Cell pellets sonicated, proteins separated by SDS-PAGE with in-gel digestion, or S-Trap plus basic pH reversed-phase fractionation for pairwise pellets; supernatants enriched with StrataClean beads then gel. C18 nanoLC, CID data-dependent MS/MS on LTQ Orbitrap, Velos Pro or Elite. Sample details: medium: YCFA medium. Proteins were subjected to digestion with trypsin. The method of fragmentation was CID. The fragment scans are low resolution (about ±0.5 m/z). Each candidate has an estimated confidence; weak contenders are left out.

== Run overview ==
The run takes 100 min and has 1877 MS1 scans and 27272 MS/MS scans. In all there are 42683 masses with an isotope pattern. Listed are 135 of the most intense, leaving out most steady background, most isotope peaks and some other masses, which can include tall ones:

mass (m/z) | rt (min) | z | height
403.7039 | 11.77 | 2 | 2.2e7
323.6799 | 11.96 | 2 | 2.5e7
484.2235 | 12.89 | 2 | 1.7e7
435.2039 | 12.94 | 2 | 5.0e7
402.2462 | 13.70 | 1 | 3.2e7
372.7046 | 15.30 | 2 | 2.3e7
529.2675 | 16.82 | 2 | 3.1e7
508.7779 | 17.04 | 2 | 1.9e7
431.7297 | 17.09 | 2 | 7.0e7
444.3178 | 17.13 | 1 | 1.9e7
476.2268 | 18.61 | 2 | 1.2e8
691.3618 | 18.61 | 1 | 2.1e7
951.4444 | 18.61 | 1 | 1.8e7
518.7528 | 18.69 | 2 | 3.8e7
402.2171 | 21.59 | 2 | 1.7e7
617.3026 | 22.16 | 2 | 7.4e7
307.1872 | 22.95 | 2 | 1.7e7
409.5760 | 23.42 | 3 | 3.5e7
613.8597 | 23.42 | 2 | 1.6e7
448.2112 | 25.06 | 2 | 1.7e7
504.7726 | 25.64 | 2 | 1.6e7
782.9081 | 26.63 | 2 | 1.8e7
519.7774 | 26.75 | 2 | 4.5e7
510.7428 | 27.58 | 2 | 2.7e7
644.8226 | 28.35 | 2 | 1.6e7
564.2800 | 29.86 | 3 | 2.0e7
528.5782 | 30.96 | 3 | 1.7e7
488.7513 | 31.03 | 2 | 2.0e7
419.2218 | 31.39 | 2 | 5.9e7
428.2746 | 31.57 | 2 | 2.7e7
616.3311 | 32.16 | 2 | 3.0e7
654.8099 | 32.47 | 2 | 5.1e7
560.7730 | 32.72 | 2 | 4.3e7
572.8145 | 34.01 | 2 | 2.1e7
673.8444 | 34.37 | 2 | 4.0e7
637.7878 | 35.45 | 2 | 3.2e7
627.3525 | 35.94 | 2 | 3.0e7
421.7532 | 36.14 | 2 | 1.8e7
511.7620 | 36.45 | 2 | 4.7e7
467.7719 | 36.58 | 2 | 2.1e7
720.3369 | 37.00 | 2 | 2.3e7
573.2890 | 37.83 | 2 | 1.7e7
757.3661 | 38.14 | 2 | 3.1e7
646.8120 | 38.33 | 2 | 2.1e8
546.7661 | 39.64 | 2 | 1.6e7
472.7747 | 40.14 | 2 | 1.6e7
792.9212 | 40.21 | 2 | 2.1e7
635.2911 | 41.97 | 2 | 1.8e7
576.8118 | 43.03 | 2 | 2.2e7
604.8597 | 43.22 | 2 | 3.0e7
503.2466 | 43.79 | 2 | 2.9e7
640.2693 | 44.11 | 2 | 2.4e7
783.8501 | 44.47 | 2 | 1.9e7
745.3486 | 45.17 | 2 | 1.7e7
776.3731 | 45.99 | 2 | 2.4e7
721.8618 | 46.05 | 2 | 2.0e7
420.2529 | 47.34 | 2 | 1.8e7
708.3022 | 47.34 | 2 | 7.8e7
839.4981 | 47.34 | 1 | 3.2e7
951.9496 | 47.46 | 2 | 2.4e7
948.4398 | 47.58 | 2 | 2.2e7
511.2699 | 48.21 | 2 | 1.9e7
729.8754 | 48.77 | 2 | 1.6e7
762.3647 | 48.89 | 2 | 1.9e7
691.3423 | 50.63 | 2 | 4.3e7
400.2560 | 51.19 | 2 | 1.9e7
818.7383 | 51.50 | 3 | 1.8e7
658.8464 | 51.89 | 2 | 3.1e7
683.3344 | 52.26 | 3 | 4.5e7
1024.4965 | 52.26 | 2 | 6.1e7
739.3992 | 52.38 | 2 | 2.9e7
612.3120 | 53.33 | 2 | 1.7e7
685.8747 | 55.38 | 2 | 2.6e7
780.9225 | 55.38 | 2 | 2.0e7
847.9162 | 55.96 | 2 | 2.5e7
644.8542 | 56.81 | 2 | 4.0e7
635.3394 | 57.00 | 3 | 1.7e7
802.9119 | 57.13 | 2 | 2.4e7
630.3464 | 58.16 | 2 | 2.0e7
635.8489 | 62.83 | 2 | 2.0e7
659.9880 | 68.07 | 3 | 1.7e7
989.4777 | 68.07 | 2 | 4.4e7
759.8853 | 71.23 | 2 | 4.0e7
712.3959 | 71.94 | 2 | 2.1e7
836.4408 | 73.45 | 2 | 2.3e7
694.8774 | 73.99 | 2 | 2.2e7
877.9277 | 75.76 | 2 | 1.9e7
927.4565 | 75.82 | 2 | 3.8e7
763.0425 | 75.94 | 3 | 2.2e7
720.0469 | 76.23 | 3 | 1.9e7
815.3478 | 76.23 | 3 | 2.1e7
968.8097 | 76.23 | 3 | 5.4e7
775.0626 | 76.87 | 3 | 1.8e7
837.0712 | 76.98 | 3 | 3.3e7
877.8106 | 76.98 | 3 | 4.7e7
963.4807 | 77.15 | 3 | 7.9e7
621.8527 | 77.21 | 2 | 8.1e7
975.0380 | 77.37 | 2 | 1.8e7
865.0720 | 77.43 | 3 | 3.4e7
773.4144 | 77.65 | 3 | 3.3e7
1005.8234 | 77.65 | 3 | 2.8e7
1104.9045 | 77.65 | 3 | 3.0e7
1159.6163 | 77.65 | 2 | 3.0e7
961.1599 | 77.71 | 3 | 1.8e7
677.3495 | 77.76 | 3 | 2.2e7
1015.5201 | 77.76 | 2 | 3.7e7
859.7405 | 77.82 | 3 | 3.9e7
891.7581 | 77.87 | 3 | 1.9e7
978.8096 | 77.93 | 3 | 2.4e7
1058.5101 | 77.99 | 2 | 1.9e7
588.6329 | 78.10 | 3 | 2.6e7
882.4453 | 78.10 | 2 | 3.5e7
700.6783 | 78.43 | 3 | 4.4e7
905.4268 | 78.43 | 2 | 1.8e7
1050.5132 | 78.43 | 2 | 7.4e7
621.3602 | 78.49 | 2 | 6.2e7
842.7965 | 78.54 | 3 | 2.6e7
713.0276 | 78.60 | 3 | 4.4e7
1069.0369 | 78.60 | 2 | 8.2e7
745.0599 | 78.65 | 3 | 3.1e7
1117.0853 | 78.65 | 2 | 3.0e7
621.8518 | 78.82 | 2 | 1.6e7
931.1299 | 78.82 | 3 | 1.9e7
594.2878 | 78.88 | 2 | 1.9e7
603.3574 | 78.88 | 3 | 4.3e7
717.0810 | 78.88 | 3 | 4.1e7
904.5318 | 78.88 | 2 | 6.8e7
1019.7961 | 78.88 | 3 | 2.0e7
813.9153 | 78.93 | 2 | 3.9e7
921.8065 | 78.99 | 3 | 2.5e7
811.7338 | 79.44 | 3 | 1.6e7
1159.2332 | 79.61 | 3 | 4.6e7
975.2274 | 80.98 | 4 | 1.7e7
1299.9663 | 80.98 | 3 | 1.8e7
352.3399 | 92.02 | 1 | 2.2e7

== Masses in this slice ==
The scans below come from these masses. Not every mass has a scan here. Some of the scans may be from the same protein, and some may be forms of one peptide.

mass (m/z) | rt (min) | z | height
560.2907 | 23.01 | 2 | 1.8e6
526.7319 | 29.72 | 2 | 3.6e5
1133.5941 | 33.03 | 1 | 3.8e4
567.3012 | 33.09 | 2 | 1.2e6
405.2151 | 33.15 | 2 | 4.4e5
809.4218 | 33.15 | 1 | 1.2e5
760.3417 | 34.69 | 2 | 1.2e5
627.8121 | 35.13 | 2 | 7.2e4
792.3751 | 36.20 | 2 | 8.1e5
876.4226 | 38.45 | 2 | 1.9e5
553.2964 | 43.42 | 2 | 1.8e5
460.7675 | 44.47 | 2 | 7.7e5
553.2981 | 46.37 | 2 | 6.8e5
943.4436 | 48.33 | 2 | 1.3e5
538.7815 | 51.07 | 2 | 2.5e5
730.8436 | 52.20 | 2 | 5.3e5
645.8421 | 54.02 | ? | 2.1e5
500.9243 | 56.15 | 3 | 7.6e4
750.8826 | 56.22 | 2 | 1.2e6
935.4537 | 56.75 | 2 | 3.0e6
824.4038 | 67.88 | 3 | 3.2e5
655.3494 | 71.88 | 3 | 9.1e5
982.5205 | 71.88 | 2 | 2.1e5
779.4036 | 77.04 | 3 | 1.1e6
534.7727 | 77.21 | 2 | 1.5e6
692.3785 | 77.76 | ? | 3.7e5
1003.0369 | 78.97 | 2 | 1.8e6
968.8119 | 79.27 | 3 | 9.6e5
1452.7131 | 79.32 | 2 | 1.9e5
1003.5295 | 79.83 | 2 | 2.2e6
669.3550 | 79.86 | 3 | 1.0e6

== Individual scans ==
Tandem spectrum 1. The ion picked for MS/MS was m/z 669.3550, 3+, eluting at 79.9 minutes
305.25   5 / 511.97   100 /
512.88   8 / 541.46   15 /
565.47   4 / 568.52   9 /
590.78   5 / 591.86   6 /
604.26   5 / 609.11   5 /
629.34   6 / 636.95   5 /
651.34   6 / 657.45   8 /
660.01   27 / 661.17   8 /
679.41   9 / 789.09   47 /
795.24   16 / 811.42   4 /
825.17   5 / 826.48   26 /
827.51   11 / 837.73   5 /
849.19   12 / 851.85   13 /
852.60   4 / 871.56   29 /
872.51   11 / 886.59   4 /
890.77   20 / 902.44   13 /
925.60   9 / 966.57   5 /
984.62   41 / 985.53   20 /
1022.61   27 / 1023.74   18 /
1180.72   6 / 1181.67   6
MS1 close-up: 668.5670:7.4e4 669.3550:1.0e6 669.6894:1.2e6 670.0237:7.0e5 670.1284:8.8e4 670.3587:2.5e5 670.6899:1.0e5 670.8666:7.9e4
Sequence: LLN(deam)GEEVDLPVFNFITGK, probability 90%
From: Uridine kinase (SAMN02745229_01534, A0A1M5YJ35, Butyrivibrio fibrisolvens)
Explained peaks:
y3: 305.25
y9++: 511.97
b10++: 541.46
y5: 565.47
y10++: 568.52
b6: 657.45
y6: 679.41
b14++: 795.24
y7: 826.48
y7 iso1: 827.51
b15++: 851.85
b8: 871.56
b8 iso1: 872.51
y16++: 890.77
b16++: 902.44
y8: 925.60
b9-H2O: 966.57
b9: 984.62
b9 iso1: 985.53
y9: 1022.61
y9 iso1: 1023.74
b11: 1180.72

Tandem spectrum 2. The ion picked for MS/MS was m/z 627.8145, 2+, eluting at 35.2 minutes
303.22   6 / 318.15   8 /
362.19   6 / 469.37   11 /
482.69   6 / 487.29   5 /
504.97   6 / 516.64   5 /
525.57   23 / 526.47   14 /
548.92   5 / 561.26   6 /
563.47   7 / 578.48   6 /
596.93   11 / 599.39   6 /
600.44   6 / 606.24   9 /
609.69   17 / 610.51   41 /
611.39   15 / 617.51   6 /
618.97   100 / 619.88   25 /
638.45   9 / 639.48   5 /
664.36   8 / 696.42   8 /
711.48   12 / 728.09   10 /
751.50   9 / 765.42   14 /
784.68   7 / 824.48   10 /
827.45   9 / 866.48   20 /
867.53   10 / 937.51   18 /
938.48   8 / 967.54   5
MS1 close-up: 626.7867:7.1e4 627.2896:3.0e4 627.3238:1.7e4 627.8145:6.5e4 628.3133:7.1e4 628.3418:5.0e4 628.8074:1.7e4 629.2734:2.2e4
Sequence: unknown

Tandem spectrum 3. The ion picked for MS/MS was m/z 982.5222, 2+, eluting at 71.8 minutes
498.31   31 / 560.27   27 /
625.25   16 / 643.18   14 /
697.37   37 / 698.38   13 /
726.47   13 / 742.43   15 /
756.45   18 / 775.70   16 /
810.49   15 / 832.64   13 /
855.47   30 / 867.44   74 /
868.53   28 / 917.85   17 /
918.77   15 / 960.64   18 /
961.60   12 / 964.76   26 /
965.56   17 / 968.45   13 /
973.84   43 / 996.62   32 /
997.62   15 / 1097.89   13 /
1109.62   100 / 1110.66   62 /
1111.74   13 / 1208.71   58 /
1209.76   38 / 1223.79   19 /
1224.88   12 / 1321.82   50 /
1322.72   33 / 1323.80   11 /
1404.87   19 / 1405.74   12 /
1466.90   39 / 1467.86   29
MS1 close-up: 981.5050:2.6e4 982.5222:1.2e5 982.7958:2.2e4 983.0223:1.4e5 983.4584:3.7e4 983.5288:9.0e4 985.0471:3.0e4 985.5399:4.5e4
Sequence: LGEDDILVIEGIHGLNEK, probability 99%
From: Uridine kinase (SAMN02745229_01534, A0A1M5YJ35, Butyrivibrio fibrisolvens)
Explained peaks:
y5: 560.27
b6-H2O: 625.25
b6: 643.18
y6: 697.37
y6 iso1: 698.38
b7: 756.45
y14++: 775.70
y7: 810.49
b8: 855.47
y8: 867.44
y8 iso1: 868.53
b9: 968.45
p-H2O++: 973.84
y9: 996.62
y9 iso1: 997.62
y10: 1109.62
y10 iso1: 1110.66
y11: 1208.71
y11 iso1: 1209.76
y12: 1321.82
y12 iso1: 1322.72
b13: 1404.87
b13 iso1: 1405.74

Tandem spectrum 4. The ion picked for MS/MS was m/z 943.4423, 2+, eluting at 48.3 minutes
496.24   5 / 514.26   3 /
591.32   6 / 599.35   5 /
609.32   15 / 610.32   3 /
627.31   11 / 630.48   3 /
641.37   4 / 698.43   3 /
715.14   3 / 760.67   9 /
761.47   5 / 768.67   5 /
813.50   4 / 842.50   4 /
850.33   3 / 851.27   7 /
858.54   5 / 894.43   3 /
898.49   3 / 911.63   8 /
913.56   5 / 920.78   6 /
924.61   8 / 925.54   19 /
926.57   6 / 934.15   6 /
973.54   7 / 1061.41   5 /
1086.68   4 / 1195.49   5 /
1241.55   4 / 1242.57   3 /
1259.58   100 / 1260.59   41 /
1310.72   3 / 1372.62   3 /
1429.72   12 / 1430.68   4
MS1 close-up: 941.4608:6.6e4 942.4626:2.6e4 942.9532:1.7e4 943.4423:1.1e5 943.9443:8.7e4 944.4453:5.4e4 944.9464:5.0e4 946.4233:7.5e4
Sequence: AIGGSAGLPTTFDM(ox)ESTSK, probability 90%
From: Oligopeptide transport system permease protein (SAMN02745229_00302, A0A1M5QH15, Butyrivibrio fibrisolvens)
Explained peaks:
b7-H2O: 496.24
b7: 514.26
a8: 599.35
b8-H2O: 609.32
b8: 627.31
y11++: 630.48
y6: 698.43
y7: 813.50
a11: 898.49
b11: 926.57
y9: 1061.41
y11-H2O: 1241.55
y11: 1259.58
y11 iso1: 1260.59
y12: 1372.62
y13: 1429.72
y13 iso1: 1430.68

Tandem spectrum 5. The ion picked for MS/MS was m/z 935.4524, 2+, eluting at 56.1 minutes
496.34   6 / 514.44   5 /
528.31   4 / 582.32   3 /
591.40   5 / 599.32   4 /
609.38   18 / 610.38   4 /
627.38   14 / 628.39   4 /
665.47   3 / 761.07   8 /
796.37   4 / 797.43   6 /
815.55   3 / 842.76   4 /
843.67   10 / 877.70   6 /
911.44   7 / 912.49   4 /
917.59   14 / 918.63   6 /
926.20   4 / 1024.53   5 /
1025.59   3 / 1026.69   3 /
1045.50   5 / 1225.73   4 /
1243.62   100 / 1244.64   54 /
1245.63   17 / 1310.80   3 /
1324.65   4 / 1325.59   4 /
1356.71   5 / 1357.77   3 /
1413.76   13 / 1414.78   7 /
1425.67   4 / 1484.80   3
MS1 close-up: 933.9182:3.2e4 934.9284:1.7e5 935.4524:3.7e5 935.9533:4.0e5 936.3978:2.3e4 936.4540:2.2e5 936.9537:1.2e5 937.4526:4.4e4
Against scan 4, the neutral mass is about 15.98 Da lighter. Recurring here: scan 4's b8. Shifted by that mass: scan 4's y7 to 797.43, y9 to 1045.50, y11 to 1243.62, y12 to 1356.71, y13 to 1413.76.
Sequence: AIGGSAGLPTTFDMESTSK, probability 90%
From: Oligopeptide transport system permease protein (SAMN02745229_00302, A0A1M5QH15, Butyrivibrio fibrisolvens)
Explained peaks:
b7-H2O: 496.34
a8: 599.32
b8-H2O: 609.38
b8: 627.38
b8 iso1: 628.39
y7: 797.43
y17++: 843.67
y9: 1045.50
y11-H2O: 1225.73
y11: 1243.62
y11 iso1: 1244.64
y12: 1356.71
y12 iso1: 1357.77
y13: 1413.76
y13 iso1: 1414.78
y14: 1484.80

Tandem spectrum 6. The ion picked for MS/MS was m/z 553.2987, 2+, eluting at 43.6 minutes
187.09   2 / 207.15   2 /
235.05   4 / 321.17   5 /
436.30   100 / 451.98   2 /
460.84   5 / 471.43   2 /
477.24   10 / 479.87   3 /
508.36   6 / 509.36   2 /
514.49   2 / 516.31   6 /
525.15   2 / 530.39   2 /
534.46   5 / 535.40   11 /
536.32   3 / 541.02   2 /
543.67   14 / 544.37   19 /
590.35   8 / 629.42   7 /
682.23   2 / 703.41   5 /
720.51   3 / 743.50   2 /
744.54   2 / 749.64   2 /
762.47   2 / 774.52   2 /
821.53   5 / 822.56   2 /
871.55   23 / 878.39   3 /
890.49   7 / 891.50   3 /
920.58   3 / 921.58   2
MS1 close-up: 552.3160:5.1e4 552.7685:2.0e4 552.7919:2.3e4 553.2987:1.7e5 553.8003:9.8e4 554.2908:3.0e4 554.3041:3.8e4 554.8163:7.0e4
Sequence: FSPALIGN(deam)GTK, probability 90%
From: Oligopeptide transport system permease protein (SAMN02745229_00302, A0A1M5QH15, Butyrivibrio fibrisolvens)
Explained peaks:
a2: 207.15
b2: 235.05
y9++: 436.30
y5: 477.24
y10++: 479.87
b5: 516.31
p-H2O++: 544.37
y6: 590.35
b6: 629.42
y7: 703.41
y9: 871.55

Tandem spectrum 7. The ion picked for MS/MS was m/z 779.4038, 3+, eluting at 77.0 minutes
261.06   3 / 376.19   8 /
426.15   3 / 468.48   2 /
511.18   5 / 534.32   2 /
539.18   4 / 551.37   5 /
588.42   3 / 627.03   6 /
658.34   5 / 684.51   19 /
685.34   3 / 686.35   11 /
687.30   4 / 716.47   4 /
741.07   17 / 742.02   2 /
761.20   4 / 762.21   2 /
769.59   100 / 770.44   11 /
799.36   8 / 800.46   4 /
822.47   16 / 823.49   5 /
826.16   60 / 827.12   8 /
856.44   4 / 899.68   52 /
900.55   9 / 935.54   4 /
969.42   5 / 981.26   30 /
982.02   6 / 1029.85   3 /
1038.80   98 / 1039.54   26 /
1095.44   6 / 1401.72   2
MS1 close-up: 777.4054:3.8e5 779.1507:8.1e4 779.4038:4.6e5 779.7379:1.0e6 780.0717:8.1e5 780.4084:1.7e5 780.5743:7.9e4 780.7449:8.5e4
Sequence: FLDYFIGIDSTELPHNSIVR, probability 99%
From: Uridine kinase (SAMN02745229_01534, A0A1M5YJ35, Butyrivibrio fibrisolvens)
Explained peaks:
b2: 261.06
b3: 376.19
y8++: 468.48
b4: 539.18
y5: 588.42
y11++: 627.03
a5: 658.34
y12++: 684.51
b5: 686.35
b5 iso1: 687.30
y13++: 741.07
y14++: 769.59
b6: 799.36
b6 iso1: 800.46
y7: 822.47
y7 iso1: 823.49
y15++: 826.16
b7: 856.44
y16++: 899.68
y8: 935.54
b8: 969.42
y17++: 981.26
y18++: 1038.80
b12: 1401.72

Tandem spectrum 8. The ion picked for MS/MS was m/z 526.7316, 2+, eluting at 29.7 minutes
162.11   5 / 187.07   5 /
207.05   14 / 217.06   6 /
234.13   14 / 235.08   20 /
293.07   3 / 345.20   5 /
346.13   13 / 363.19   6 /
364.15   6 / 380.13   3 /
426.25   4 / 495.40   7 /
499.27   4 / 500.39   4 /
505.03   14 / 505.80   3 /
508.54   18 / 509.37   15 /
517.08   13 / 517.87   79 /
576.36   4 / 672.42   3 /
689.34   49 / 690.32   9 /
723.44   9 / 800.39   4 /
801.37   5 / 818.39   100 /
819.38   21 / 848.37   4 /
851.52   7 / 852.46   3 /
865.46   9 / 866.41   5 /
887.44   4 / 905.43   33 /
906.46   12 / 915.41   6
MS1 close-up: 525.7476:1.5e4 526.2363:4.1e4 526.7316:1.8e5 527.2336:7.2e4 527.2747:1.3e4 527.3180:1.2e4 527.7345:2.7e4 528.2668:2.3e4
Sequence: FSEYYESK, probability 99%
From: Oligopeptide transport system permease protein (SAMN02745229_00302, A0A1M5QH15, Butyrivibrio fibrisolvens)
Explained peaks:
a2: 207.05
y2: 234.13
b2: 235.08
b3-H2O: 346.13
y3: 363.19
b3: 364.15
a4: 499.27
p-H2O++: 517.87
y5: 689.34
b5: 690.32
y6-H2O: 800.39
y6: 818.39
b6: 819.38
y7-H2O: 887.44
y7: 905.43

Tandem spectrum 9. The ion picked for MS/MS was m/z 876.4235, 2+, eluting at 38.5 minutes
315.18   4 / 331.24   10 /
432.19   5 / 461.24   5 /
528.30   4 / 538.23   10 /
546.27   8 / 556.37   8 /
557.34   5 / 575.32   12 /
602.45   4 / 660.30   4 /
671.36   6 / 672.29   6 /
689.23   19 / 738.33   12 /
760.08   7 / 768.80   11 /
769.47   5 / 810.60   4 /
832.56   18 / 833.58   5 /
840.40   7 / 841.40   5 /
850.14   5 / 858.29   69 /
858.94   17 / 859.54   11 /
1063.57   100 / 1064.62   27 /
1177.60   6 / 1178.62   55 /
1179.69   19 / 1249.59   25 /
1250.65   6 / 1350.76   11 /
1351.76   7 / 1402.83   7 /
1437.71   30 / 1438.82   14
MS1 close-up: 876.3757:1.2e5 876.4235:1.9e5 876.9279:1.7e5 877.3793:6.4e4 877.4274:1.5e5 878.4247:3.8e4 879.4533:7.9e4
Sequence: NTVSTADPDLYNTNVK, probability 99%
From: Glutamate synthase (NADPH/NADH) small chain (SAMN02745229_03894, A0A1M6FD84, Butyrivibrio fibrisolvens)
Explained peaks:
b3: 315.18
y4: 461.24
a6: 546.27
b6-H2O: 556.37
y5: 575.32
b7-H2O: 671.36
b7: 689.23
y6: 738.33
y14-H2O++: 760.08
y14++: 768.80
y15-H2O++: 810.60
y9: 1063.57
y9 iso1: 1064.62
b11: 1177.60
y10: 1178.62
y10 iso1: 1179.69
y11: 1249.59
y11 iso1: 1250.65
y12: 1350.76
y12 iso1: 1351.76
y13: 1437.71
y13 iso1: 1438.82

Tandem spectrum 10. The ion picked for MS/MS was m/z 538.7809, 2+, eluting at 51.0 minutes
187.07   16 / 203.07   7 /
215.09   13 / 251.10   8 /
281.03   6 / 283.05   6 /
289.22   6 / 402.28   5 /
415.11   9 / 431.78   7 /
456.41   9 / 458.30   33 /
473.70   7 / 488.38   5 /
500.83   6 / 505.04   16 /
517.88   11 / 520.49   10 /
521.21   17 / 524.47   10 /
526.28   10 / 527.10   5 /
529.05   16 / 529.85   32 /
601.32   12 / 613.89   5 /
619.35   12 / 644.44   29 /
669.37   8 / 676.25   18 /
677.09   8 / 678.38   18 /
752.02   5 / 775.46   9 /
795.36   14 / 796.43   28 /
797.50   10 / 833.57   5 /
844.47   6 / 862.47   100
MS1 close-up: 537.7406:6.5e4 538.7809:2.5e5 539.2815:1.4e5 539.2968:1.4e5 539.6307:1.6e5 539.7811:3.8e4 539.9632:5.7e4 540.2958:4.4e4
Sequence: TISMWPSVR, probability 99%
From: Uridine kinase (SAMN02745229_01534, A0A1M5YJ35, Butyrivibrio fibrisolvens)
Explained peaks:
a2: 187.07
b2: 215.09
y7++: 431.78
y4: 458.30
y8++: 488.38
p-H2O++: 529.85
b5-H2O: 601.32
b5: 619.35
y5: 644.44
y6: 775.46
y7-H2O: 844.47
y7: 862.47

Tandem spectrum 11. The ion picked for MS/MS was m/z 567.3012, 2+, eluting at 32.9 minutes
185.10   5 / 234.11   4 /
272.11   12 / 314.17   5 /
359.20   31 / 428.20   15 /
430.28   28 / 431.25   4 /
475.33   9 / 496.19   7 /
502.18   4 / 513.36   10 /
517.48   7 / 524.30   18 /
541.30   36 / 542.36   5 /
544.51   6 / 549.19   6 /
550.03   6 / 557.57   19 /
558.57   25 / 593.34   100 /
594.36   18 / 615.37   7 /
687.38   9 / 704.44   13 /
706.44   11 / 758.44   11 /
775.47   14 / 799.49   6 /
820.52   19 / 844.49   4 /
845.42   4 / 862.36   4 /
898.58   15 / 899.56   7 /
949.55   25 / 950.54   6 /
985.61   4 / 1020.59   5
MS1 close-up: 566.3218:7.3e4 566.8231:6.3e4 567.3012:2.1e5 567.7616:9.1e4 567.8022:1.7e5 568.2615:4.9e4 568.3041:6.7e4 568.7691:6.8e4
Sequence: IAENIYASPR, probability 99%
From: Uridine kinase (SAMN02745229_01534, A0A1M5YJ35, Butyrivibrio fibrisolvens)
Explained peaks:
b2: 185.10
y2: 272.11
b3: 314.17
y3: 359.20
b4: 428.20
y4: 430.28
y4 iso1: 431.25
y8++: 475.33
a5: 513.36
b5-NH3: 524.30
b5: 541.30
b5 iso1: 542.36
p-H2O++: 558.57
y5: 593.34
y5 iso1: 594.36
b6-NH3: 687.38
b6: 704.44
y6: 706.44
b7-NH3: 758.44
b7: 775.47
y7: 820.52
b8-H2O: 844.49
b8-NH3: 845.42
b8: 862.36
y8: 949.55
y8 iso1: 950.54
y9: 1020.59

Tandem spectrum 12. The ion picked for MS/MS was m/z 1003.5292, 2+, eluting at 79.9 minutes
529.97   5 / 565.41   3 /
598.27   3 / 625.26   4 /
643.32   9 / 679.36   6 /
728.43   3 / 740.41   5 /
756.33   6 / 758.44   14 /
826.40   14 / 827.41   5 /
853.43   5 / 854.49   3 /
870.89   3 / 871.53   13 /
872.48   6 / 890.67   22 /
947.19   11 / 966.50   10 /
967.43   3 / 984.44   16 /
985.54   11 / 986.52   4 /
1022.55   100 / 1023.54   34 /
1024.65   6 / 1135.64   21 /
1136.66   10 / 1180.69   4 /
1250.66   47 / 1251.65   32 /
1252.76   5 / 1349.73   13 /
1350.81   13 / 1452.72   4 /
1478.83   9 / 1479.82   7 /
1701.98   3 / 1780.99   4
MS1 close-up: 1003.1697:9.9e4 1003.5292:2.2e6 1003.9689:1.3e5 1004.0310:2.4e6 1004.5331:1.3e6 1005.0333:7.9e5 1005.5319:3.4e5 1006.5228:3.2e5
The same neutral mass as scan 1, in a different charge state and at about the same time. Recurring here: that scan's b8, b9, b11, y5, y6, y7, y9 and y16++.
Sequence: LLN(deam)GEEVDLPVFNFITGK, probability 90%
From: Uridine kinase (SAMN02745229_01534, A0A1M5YJ35, Butyrivibrio fibrisolvens)
Explained peaks:
y5: 565.41
y6: 679.36
a7: 728.43
b7: 756.33
y7: 826.40
y7 iso1: 827.41
b8-H2O: 853.43
b8: 871.53
b8 iso1: 872.48
y16++: 890.67
y17++: 947.19
b9-H2O: 966.50
b9: 984.44
b9 iso1: 985.54
y9: 1022.55
y9 iso1: 1023.54
y10: 1135.64
y10 iso1: 1136.66
b11: 1180.69
y11: 1250.66
y11 iso1: 1251.65
y12: 1349.73
y12 iso1: 1350.81
y13: 1478.83
y13 iso1: 1479.82
b15: 1701.98

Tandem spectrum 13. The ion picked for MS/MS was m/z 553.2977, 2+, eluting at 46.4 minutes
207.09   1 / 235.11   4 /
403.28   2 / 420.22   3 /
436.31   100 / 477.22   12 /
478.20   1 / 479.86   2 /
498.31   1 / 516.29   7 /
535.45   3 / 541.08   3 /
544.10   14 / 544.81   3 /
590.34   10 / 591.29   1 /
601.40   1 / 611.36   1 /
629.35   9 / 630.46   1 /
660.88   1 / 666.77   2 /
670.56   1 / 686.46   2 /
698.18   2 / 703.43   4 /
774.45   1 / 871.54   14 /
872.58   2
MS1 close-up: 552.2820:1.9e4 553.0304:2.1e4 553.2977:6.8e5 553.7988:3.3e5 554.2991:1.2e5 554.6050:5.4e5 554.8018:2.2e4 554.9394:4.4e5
Same precursor as scan 6, but 3 min later. The peaks in common include scan 6's b5, b6, y5, y6, y7, y9, y9++ and y10++.
Sequence: FSPALIGN(deam)GTK, probability 95%
From: Oligopeptide transport system permease protein (SAMN02745229_00302, A0A1M5QH15, Butyrivibrio fibrisolvens)
Explained peaks:
a2: 207.09
b2: 235.11
y4: 420.22
y9++: 436.31
y5: 477.22
y5 iso1: 478.20
y10++: 479.86
b5-H2O: 498.31
b5: 516.29
p-H2O++: 544.10
y6: 590.34
y6 iso1: 591.29
b6-H2O: 611.36
b6: 629.35
b6 iso1: 630.46
y7: 703.43
y9: 871.54
y9 iso1: 872.58

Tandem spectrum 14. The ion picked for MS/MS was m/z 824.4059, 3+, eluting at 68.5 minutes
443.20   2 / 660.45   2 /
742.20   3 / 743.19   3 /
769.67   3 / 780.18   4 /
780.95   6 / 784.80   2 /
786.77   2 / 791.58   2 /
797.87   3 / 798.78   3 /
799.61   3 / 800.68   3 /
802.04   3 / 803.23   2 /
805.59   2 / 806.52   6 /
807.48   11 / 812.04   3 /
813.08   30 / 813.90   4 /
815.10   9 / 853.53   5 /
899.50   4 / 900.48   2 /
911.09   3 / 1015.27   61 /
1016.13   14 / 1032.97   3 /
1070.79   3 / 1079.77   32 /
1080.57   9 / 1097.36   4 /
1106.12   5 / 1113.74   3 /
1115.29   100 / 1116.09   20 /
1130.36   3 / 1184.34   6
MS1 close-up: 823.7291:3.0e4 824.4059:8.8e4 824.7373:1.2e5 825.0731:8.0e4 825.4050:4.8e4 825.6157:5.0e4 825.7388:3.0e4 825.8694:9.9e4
Sequence: NQAEPLLFSITKDDPEYYEAK, probability 90%
From: Uridine kinase (SAMN02745229_01534, A0A1M5YJ35, Butyrivibrio fibrisolvens)
Explained peaks:
b4: 443.20
y14++: 853.53
y7: 899.50
y7 iso1: 900.48
y17++: 1015.27
y18++: 1079.77
b10: 1113.74
y19++: 1115.29

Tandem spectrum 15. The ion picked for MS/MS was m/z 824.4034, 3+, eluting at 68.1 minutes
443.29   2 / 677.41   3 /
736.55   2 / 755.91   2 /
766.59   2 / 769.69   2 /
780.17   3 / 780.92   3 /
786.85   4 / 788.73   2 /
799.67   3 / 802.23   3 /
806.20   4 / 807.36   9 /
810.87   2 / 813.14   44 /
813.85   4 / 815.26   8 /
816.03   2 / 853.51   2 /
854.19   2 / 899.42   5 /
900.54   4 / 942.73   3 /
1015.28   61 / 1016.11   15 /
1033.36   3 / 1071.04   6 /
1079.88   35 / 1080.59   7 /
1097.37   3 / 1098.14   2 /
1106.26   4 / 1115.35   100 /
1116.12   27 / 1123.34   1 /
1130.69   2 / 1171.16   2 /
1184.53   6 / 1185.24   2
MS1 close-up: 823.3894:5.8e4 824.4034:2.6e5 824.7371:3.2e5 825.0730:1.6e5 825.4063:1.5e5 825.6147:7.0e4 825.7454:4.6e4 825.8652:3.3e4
Same precursor as scan 14 and at about the same time. Shared peaks include scan 14's b4, y7, y17++, y18++ and y19++.
Sequence: NQAEPLLFSITKDDPEYYEAK, probability 90%
From: Uridine kinase (SAMN02745229_01534, A0A1M5YJ35, Butyrivibrio fibrisolvens)
Explained peaks:
b4: 443.29
y13++: 780.17
b14++: 786.85
y6: 802.23
y7: 899.42
y7 iso1: 900.54
y17++: 1015.28
y18++: 1079.88
y19++: 1115.35

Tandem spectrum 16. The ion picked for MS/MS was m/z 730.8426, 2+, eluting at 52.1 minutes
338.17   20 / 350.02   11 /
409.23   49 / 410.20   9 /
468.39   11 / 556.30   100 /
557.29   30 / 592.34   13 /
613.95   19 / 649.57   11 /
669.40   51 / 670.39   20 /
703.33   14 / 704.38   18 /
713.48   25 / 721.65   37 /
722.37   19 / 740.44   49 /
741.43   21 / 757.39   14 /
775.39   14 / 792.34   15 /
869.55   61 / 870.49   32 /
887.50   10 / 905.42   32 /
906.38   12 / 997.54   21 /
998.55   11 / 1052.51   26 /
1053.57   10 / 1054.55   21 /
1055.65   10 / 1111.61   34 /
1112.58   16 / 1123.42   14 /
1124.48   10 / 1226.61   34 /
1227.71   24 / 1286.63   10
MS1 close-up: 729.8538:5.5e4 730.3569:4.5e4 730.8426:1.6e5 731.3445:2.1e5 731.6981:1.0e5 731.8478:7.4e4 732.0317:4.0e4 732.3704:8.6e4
Sequence: YADGGQEALFAYR, probability 99%
From: Oligopeptide transport system permease protein (SAMN02745229_00302, A0A1M5QH15, Butyrivibrio fibrisolvens)
Explained peaks:
y2: 338.17
b3: 350.02
y3: 409.23
y3 iso1: 410.20
y4: 556.30
y4 iso1: 557.29
b6: 592.34
y11++: 613.95
y12++: 649.57
y5: 669.40
y5 iso1: 670.39
b7-H2O: 703.33
p-H2O++: 721.65
y6: 740.44
y6 iso1: 741.43
b8-NH3: 775.39
b8: 792.34
y7: 869.55
y7 iso1: 870.49
b9-H2O: 887.50
b9: 905.42
b9 iso1: 906.38
y8: 997.54
y8 iso1: 998.55
b10: 1052.51
b10 iso1: 1053.57
y9: 1054.55
y9 iso1: 1055.65
y10: 1111.61
y10 iso1: 1112.58
b11: 1123.42
b11 iso1: 1124.48
y11: 1226.61
y11 iso1: 1227.71
b12: 1286.63

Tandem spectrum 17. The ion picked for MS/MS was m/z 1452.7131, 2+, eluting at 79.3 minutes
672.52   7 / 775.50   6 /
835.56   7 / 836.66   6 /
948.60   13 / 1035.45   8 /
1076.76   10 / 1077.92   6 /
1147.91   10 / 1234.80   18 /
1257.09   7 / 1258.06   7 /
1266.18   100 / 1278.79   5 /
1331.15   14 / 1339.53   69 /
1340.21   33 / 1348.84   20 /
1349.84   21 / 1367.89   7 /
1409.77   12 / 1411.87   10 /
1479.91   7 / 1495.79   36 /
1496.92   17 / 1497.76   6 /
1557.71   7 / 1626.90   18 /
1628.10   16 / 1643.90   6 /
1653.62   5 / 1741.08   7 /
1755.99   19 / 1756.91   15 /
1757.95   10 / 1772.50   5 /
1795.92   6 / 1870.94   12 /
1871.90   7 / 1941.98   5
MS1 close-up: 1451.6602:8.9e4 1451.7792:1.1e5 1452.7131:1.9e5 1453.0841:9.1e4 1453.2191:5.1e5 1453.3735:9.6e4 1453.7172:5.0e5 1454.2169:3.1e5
Sequence: NIFPFQESADEMFNSAQIYELAVLK, probability 99%
From: Uridine kinase (SAMN02745229_01534, A0A1M5YJ35, Butyrivibrio fibrisolvens)
Explained peaks:
y6: 672.52
y7: 835.56
y8: 948.60
y9: 1076.76
y9 iso1: 1077.92
y10: 1147.91
y11: 1234.80
b11: 1278.79
y23++: 1339.53
y12: 1348.84
y12 iso1: 1349.84
b12: 1409.77
y13: 1495.79
y13 iso1: 1496.92
y14: 1626.90
y14 iso1: 1628.10
b14-NH3: 1653.62
y15: 1755.99
y15 iso1: 1756.91
y16: 1870.94
y16 iso1: 1871.90
y17: 1941.98

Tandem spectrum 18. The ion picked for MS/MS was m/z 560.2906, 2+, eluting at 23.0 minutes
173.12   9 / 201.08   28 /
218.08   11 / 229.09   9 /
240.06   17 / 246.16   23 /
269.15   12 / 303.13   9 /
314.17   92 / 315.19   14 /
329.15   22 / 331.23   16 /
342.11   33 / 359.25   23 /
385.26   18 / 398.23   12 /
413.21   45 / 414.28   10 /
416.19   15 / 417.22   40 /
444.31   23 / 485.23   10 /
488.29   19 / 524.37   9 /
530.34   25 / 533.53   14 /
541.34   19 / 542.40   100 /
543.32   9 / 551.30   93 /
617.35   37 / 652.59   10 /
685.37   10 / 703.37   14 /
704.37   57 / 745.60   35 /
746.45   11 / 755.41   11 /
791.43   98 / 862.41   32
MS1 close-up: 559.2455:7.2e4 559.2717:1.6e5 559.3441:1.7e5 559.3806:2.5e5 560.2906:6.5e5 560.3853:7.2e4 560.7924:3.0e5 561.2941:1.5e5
Sequence: GSLASSSLNQR, probability 99%
From: Oligopeptide transport system permease protein (SAMN02745229_00302, A0A1M5QH15, Butyrivibrio fibrisolvens)
Explained peaks:
b3-H2O: 240.06
y2: 303.13
b4: 329.15
b5-H2O: 398.23
b5: 416.19
y3: 417.22
b6-H2O: 485.23
y9++: 488.29
y4: 530.34
p-H2O++: 551.30
y5: 617.35
b8-H2O: 685.37
b8: 703.37
y6: 704.37
y7: 791.43
y8: 862.41

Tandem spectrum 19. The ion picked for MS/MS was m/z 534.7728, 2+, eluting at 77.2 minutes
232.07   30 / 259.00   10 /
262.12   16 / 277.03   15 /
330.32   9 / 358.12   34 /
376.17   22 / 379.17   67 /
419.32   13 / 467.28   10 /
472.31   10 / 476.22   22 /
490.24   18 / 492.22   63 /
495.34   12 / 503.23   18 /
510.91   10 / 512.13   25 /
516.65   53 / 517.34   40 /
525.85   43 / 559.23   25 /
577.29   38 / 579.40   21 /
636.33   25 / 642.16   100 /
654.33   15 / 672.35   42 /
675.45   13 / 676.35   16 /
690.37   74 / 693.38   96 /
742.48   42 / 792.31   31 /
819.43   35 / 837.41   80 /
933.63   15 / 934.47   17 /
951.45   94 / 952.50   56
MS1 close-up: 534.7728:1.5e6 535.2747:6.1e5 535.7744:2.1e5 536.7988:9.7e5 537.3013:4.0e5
Sequence: EFVGGSIFNV, probability 99%
From: Uridine kinase (SAMN02745229_01534, A0A1M5YJ35, Butyrivibrio fibrisolvens)
Explained peaks:
y2: 232.07
b2-H2O: 259.00
b2: 277.03
b3-H2O: 358.12
b3: 376.17
y3: 379.17
b5: 490.24
y4: 492.22
p-H2O++: 525.85
b6-H2O: 559.23
b6: 577.29
y5: 579.40
y6: 636.33
b7-H2O: 672.35
y7-NH3: 676.35
b7: 690.37
y7: 693.38
y8: 792.31
b8-H2O: 819.43
b8: 837.41
b9-NH3: 934.47
b9: 951.45
b9 iso1: 952.50

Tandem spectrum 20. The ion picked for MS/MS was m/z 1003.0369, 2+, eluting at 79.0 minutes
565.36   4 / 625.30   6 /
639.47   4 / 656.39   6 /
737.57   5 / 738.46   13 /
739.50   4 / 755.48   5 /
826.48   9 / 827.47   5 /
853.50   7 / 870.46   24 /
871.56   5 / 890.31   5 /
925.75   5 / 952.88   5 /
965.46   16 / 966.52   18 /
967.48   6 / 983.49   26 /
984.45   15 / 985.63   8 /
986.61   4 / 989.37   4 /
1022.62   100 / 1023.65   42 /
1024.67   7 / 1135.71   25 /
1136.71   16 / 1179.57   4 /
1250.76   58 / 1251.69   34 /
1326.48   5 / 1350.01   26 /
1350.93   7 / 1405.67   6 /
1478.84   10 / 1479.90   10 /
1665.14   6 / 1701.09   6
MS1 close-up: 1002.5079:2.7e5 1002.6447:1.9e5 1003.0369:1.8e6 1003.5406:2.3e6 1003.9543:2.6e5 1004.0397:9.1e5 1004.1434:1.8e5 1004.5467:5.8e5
Against scan 1, this peptide measures about 0.98 Da lighter. The peaks in common include that scan's y5, y7, y8 and y9.
Sequence: LLNGEEVDLPVFNFITGK, probability 99%
From: Uridine kinase (SAMN02745229_01534, A0A1M5YJ35, Butyrivibrio fibrisolvens)
Explained peaks:
y5: 565.36
b6-NH3: 639.47
b6: 656.39
b7-H2O: 737.57
b7-NH3: 738.46
b7-NH3 iso1: 739.50
b7: 755.48
y7: 826.48
y7 iso1: 827.47
b8-NH3: 853.50
b8: 870.46
b8 iso1: 871.56
y8: 925.75
b9-H2O: 965.46
b9-NH3: 966.52
b9-NH3 iso1: 967.48
b9: 983.49
b9 iso1: 984.45
y9: 1022.62
y9 iso1: 1023.65
y10: 1135.71
y10 iso1: 1136.71
b11: 1179.57
y11: 1250.76
y11 iso1: 1251.69
y13: 1478.84
y13 iso1: 1479.90
b15: 1701.09

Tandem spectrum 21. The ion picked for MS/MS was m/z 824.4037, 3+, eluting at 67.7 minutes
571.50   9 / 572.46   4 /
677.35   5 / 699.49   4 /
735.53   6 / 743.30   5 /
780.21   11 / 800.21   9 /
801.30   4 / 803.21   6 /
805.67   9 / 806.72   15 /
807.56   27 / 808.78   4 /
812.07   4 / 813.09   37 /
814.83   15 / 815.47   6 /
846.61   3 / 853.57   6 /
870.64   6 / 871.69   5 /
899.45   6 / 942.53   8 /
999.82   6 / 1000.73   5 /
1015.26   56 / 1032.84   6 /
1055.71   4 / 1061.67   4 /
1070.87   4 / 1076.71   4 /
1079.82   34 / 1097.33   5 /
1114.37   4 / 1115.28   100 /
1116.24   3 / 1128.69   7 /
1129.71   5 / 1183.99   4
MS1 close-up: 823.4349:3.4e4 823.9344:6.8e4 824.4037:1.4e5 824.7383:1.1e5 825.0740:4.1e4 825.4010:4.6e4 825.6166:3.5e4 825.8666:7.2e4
The same precursor as scan 15 and at about the same time. Shared peaks include that scan's y7, y13++, y17++, y18++ and y19++.
Sequence: NQAEPLLFSITKDDPEYYEAK, probability 90%
From: Uridine kinase (SAMN02745229_01534, A0A1M5YJ35, Butyrivibrio fibrisolvens)
Explained peaks:
y13++: 780.21
y14++: 853.57
y7: 899.45
y17++: 1015.26
y18++: 1079.82
y19++: 1115.28

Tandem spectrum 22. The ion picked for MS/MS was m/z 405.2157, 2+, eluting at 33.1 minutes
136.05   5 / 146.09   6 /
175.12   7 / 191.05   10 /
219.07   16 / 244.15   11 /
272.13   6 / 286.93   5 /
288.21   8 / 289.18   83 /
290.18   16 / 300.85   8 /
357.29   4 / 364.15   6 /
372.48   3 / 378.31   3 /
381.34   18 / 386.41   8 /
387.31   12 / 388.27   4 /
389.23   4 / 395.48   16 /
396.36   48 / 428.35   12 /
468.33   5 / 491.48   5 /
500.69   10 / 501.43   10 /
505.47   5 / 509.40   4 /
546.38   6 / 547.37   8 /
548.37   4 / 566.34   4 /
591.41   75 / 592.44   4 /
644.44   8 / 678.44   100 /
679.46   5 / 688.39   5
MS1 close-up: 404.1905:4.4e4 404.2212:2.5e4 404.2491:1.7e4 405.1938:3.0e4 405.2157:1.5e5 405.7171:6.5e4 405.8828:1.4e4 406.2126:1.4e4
Sequence: MSYALPK, probability 99%
From: Uridine kinase (SAMN02745229_01534, A0A1M5YJ35, Butyrivibrio fibrisolvens)
Explained peaks:
imm. Y: 136.05
a2: 191.05
b2: 219.07
y2: 244.15
y3: 357.29
b3-H2O: 364.15
p-H2O++: 396.36
y4: 428.35
b5: 566.34
y5: 591.41
y5 iso1: 592.44
y6: 678.44
y6 iso1: 679.46

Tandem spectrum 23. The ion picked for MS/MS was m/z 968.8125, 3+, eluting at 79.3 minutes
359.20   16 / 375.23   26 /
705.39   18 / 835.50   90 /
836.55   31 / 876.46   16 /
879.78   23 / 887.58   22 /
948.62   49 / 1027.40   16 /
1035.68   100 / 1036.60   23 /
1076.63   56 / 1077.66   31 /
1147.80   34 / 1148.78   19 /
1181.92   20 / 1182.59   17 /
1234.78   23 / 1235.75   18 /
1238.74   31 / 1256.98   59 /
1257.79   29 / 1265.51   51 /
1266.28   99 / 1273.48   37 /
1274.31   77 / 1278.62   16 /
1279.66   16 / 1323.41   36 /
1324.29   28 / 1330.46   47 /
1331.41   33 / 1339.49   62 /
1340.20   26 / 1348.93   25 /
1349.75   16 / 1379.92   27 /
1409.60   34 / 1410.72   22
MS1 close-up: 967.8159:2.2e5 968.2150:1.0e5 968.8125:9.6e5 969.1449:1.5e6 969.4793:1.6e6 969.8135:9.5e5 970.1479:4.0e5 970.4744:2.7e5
The same neutral mass as scan 17, at another charge and at about the same time. Shared peaks include scan 17's b11, b12, y7, y8, y9, y10, y11 and y23++.
Sequence: NIFPFQESADEMFNSAQIYELAVLK, probability 99%
From: Uridine kinase (SAMN02745229_01534, A0A1M5YJ35, Butyrivibrio fibrisolvens)
Explained peaks:
y3: 359.20
b3: 375.23
b12++: 705.39
y7: 835.50
y7 iso1: 836.55
b7: 876.46
b15++: 879.78
y8: 948.62
b18++: 1035.68
y9: 1076.63
y9 iso1: 1077.66
y10: 1147.80
y10 iso1: 1148.78
b20++: 1181.92
y11: 1234.78
y11 iso1: 1235.75
y22++: 1265.51
b22++: 1273.48
b11: 1278.62
b11 iso1: 1279.66
b23++: 1323.41
y23++: 1339.49
b24++: 1379.92
b12: 1409.60
b12 iso1: 1410.72

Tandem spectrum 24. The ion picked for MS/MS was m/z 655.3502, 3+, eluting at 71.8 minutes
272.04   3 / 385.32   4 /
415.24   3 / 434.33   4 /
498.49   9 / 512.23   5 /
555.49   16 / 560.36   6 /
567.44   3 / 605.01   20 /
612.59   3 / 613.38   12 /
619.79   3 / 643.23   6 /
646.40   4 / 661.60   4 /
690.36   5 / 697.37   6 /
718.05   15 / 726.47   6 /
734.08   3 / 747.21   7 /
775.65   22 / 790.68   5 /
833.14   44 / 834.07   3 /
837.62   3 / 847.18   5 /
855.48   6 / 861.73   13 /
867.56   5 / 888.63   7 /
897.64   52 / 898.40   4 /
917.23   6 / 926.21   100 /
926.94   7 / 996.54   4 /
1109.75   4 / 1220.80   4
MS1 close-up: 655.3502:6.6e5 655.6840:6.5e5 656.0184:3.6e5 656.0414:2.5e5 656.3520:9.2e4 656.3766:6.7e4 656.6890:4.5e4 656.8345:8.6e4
Same neutral mass as scan 3, at another charge and at about the same time. Recurring here: that scan's b6, b8, y5, y6, y8, y9, y10 and y14++.
Sequence: LGEDDILVIEGIHGLNEK, probability 99%
From: Uridine kinase (SAMN02745229_01534, A0A1M5YJ35, Butyrivibrio fibrisolvens)
Explained peaks:
b4: 415.24
y8++: 434.33
y9++: 498.49
b5-H2O: 512.23
y10++: 555.49
y5: 560.36
y11++: 605.01
b6: 643.23
y12++: 661.60
y6: 697.37
y13++: 718.05
y14++: 775.65
y15++: 833.14
b8: 855.48
y8: 867.56
y16-H2O++: 888.63
y16++: 897.64
y17++: 926.21
y9: 996.54
y10: 1109.75

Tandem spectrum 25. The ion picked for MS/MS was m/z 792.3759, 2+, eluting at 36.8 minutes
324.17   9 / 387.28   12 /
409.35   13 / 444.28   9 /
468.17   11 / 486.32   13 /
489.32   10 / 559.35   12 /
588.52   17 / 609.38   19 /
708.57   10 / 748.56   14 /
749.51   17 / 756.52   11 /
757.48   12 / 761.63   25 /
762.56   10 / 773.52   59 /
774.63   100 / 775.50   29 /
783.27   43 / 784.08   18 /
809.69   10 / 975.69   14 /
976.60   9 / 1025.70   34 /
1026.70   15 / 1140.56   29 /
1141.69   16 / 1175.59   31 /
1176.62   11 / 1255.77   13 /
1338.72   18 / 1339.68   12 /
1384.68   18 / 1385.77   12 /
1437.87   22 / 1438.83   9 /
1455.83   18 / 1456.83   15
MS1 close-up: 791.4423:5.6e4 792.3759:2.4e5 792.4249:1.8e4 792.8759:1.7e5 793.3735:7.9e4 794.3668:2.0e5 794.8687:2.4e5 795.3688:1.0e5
Sequence: KAEDDSETVAEYVK, probability 99%
From: Oligopeptide transport system permease protein (SAMN02745229_00302, A0A1M5QH15, Butyrivibrio fibrisolvens)
Explained peaks:
y3: 409.35
b4: 444.28
b5: 559.35
b11++: 588.52
y5: 609.38
y6: 708.57
b7-H2O: 757.48
p-H2O++: 783.27
y7: 809.69
b9: 975.69
b9 iso1: 976.60
y9: 1025.70
y9 iso1: 1026.70
y10: 1140.56
y10 iso1: 1141.69
b11: 1175.59
b11 iso1: 1176.62
y11: 1255.77
b12: 1338.72
b12 iso1: 1339.68
y12: 1384.68
y12 iso1: 1385.77
b13: 1437.87
b13 iso1: 1438.83
y13: 1455.83
y13 iso1: 1456.83

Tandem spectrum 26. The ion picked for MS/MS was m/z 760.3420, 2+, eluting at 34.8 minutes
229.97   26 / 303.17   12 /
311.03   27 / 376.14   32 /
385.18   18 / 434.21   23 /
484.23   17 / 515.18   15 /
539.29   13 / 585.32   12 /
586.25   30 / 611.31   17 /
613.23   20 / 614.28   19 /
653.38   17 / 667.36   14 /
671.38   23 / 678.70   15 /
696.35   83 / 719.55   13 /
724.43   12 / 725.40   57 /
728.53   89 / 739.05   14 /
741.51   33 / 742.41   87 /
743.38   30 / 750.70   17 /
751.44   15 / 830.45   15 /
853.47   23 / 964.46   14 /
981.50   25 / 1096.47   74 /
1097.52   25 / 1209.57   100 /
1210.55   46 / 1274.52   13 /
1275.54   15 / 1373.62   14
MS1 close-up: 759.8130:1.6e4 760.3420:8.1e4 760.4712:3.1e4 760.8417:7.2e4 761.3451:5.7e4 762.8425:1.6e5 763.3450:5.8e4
Sequence: YM(ox)IDQQNSDYVK, probability 99%
From: Oligopeptide transport system permease protein (SAMN02745229_00302, A0A1M5QH15, Butyrivibrio fibrisolvens)
Explained peaks:
b2: 311.03
b4: 539.29
y5: 611.31
b5: 667.36
y6: 725.40
p-H2O++: 751.44
y7: 853.47
y8-NH3: 964.46
y8: 981.50
y9: 1096.47
y9 iso1: 1097.52
y10: 1209.57
y10 iso1: 1210.55
b10: 1274.52
b11: 1373.62

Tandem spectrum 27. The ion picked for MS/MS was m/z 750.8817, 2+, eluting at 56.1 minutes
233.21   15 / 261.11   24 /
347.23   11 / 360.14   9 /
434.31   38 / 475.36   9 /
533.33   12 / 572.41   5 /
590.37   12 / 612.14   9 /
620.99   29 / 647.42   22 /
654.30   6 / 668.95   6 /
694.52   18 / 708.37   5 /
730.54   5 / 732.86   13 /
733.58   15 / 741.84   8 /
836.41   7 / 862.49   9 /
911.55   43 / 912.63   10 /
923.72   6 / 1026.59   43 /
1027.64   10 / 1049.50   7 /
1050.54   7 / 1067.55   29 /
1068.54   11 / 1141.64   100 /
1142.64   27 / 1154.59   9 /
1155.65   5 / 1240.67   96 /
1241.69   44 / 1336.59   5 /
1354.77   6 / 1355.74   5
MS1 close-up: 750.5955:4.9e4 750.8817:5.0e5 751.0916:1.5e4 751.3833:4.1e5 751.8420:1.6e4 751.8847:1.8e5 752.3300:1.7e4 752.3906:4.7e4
Sequence: LFVDDYTNVSTVK, probability 99%
From: Oligopeptide transport system permease protein (SAMN02745229_00302, A0A1M5QH15, Butyrivibrio fibrisolvens)
Explained peaks:
a2: 233.21
b2: 261.11
y3: 347.23
b3: 360.14
y4: 434.31
b4: 475.36
y5: 533.33
b5-H2O: 572.41
b5: 590.37
y11++: 620.99
y6: 647.42
y12++: 694.52
y7-H2O: 730.54
p-H2O++: 741.84
b7-H2O: 836.41
y8: 911.55
y8 iso1: 912.63
y9: 1026.59
y9 iso1: 1027.64
b9-H2O: 1049.50
b9-NH3: 1050.54
b9: 1067.55
b9 iso1: 1068.54
y10: 1141.64
y10 iso1: 1142.64
b10: 1154.59
b10 iso1: 1155.65
y11: 1240.67
y11 iso1: 1241.69
b12-H2O: 1336.59
b12: 1354.77
b12 iso1: 1355.74

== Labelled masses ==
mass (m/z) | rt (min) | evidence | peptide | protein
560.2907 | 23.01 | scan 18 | GSLASSSLNQR | Oligopeptide transport system permease protein (A0A1M5QH15)
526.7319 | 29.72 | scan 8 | FSEYYESK | Oligopeptide transport system permease protein (A0A1M5QH15)
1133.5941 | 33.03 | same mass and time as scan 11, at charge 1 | IAENIYASPR | Uridine kinase (A0A1M5YJ35)
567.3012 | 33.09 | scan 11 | IAENIYASPR | Uridine kinase (A0A1M5YJ35)
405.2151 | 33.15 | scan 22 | MSYALPK | Uridine kinase (A0A1M5YJ35)
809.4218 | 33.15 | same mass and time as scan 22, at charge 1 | MSYALPK | Uridine kinase (A0A1M5YJ35)
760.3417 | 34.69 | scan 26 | YM(ox)IDQQNSDYVK | Oligopeptide transport system permease protein (A0A1M5QH15)
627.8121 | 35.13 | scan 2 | no label | -
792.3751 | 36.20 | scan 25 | KAEDDSETVAEYVK | Oligopeptide transport system permease protein (A0A1M5QH15)
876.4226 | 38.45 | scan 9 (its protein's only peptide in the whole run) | NTVSTADPDLYNTNVK | Glutamate synthase (NADPH/NADH) small chain (A0A1M6FD84) (rests on one peptide)
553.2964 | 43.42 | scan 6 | FSPALIGN(deam)GTK | Oligopeptide transport system permease protein (A0A1M5QH15)
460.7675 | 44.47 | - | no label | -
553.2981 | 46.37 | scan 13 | FSPALIGN(deam)GTK | Oligopeptide transport system permease protein (A0A1M5QH15)
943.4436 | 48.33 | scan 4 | AIGGSAGLPTTFDM(ox)ESTSK | Oligopeptide transport system permease protein (A0A1M5QH15)
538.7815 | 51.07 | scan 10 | TISMWPSVR | Uridine kinase (A0A1M5YJ35)
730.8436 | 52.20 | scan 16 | YADGGQEALFAYR | Oligopeptide transport system permease protein (A0A1M5QH15)
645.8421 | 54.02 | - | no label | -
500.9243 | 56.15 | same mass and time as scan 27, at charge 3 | LFVDDYTNVSTVK | Oligopeptide transport system permease protein (A0A1M5QH15)
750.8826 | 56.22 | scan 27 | LFVDDYTNVSTVK | Oligopeptide transport system permease protein (A0A1M5QH15)
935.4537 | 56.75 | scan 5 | AIGGSAGLPTTFDMESTSK | Oligopeptide transport system permease protein (A0A1M5QH15)
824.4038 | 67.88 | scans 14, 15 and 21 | NQAEPLLFSITKDDPEYYEAK | Uridine kinase (A0A1M5YJ35)
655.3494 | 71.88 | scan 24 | LGEDDILVIEGIHGLNEK | Uridine kinase (A0A1M5YJ35)
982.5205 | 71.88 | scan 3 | LGEDDILVIEGIHGLNEK | Uridine kinase (A0A1M5YJ35)
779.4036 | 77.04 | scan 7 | FLDYFIGIDSTELPHNSIVR | Uridine kinase (A0A1M5YJ35)
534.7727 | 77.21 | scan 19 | EFVGGSIFNV | Uridine kinase (A0A1M5YJ35)
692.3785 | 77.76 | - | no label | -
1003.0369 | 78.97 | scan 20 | LLNGEEVDLPVFNFITGK | Uridine kinase (A0A1M5YJ35)
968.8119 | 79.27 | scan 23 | NIFPFQESADEMFNSAQIYELAVLK | Uridine kinase (A0A1M5YJ35)
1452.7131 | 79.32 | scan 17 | NIFPFQESADEMFNSAQIYELAVLK | Uridine kinase (A0A1M5YJ35)
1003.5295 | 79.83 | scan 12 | LLN(deam)GEEVDLPVFNFITGK | Uridine kinase (A0A1M5YJ35)
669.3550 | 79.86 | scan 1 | LLN(deam)GEEVDLPVFNFITGK | Uridine kinase (A0A1M5YJ35)

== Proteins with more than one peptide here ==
- Scans 1, 3, 7, 10, 11, 12, 14, 15, 17, 19, 20, 21, 22, 23 and 24: 9 peptides of Uridine kinase (SAMN02745229_01534, A0A1M5YJ35, Butyrivibrio fibrisolvens). These scans cover residues 277-286, 361-378, 388-412, 459-467, 473-518 and 523-552 of its 552 residues.
- Scans 4, 5, 6, 8, 13, 16, 18, 25, 26 and 27: 8 peptides of Oligopeptide transport system permease protein (SAMN02745229_00302, A0A1M5QH15, Butyrivibrio fibrisolvens). These scans cover residues 97-110, 112-119, 137-149, 198-208, 281-304, 368-386 and 411-422 of its 526 residues.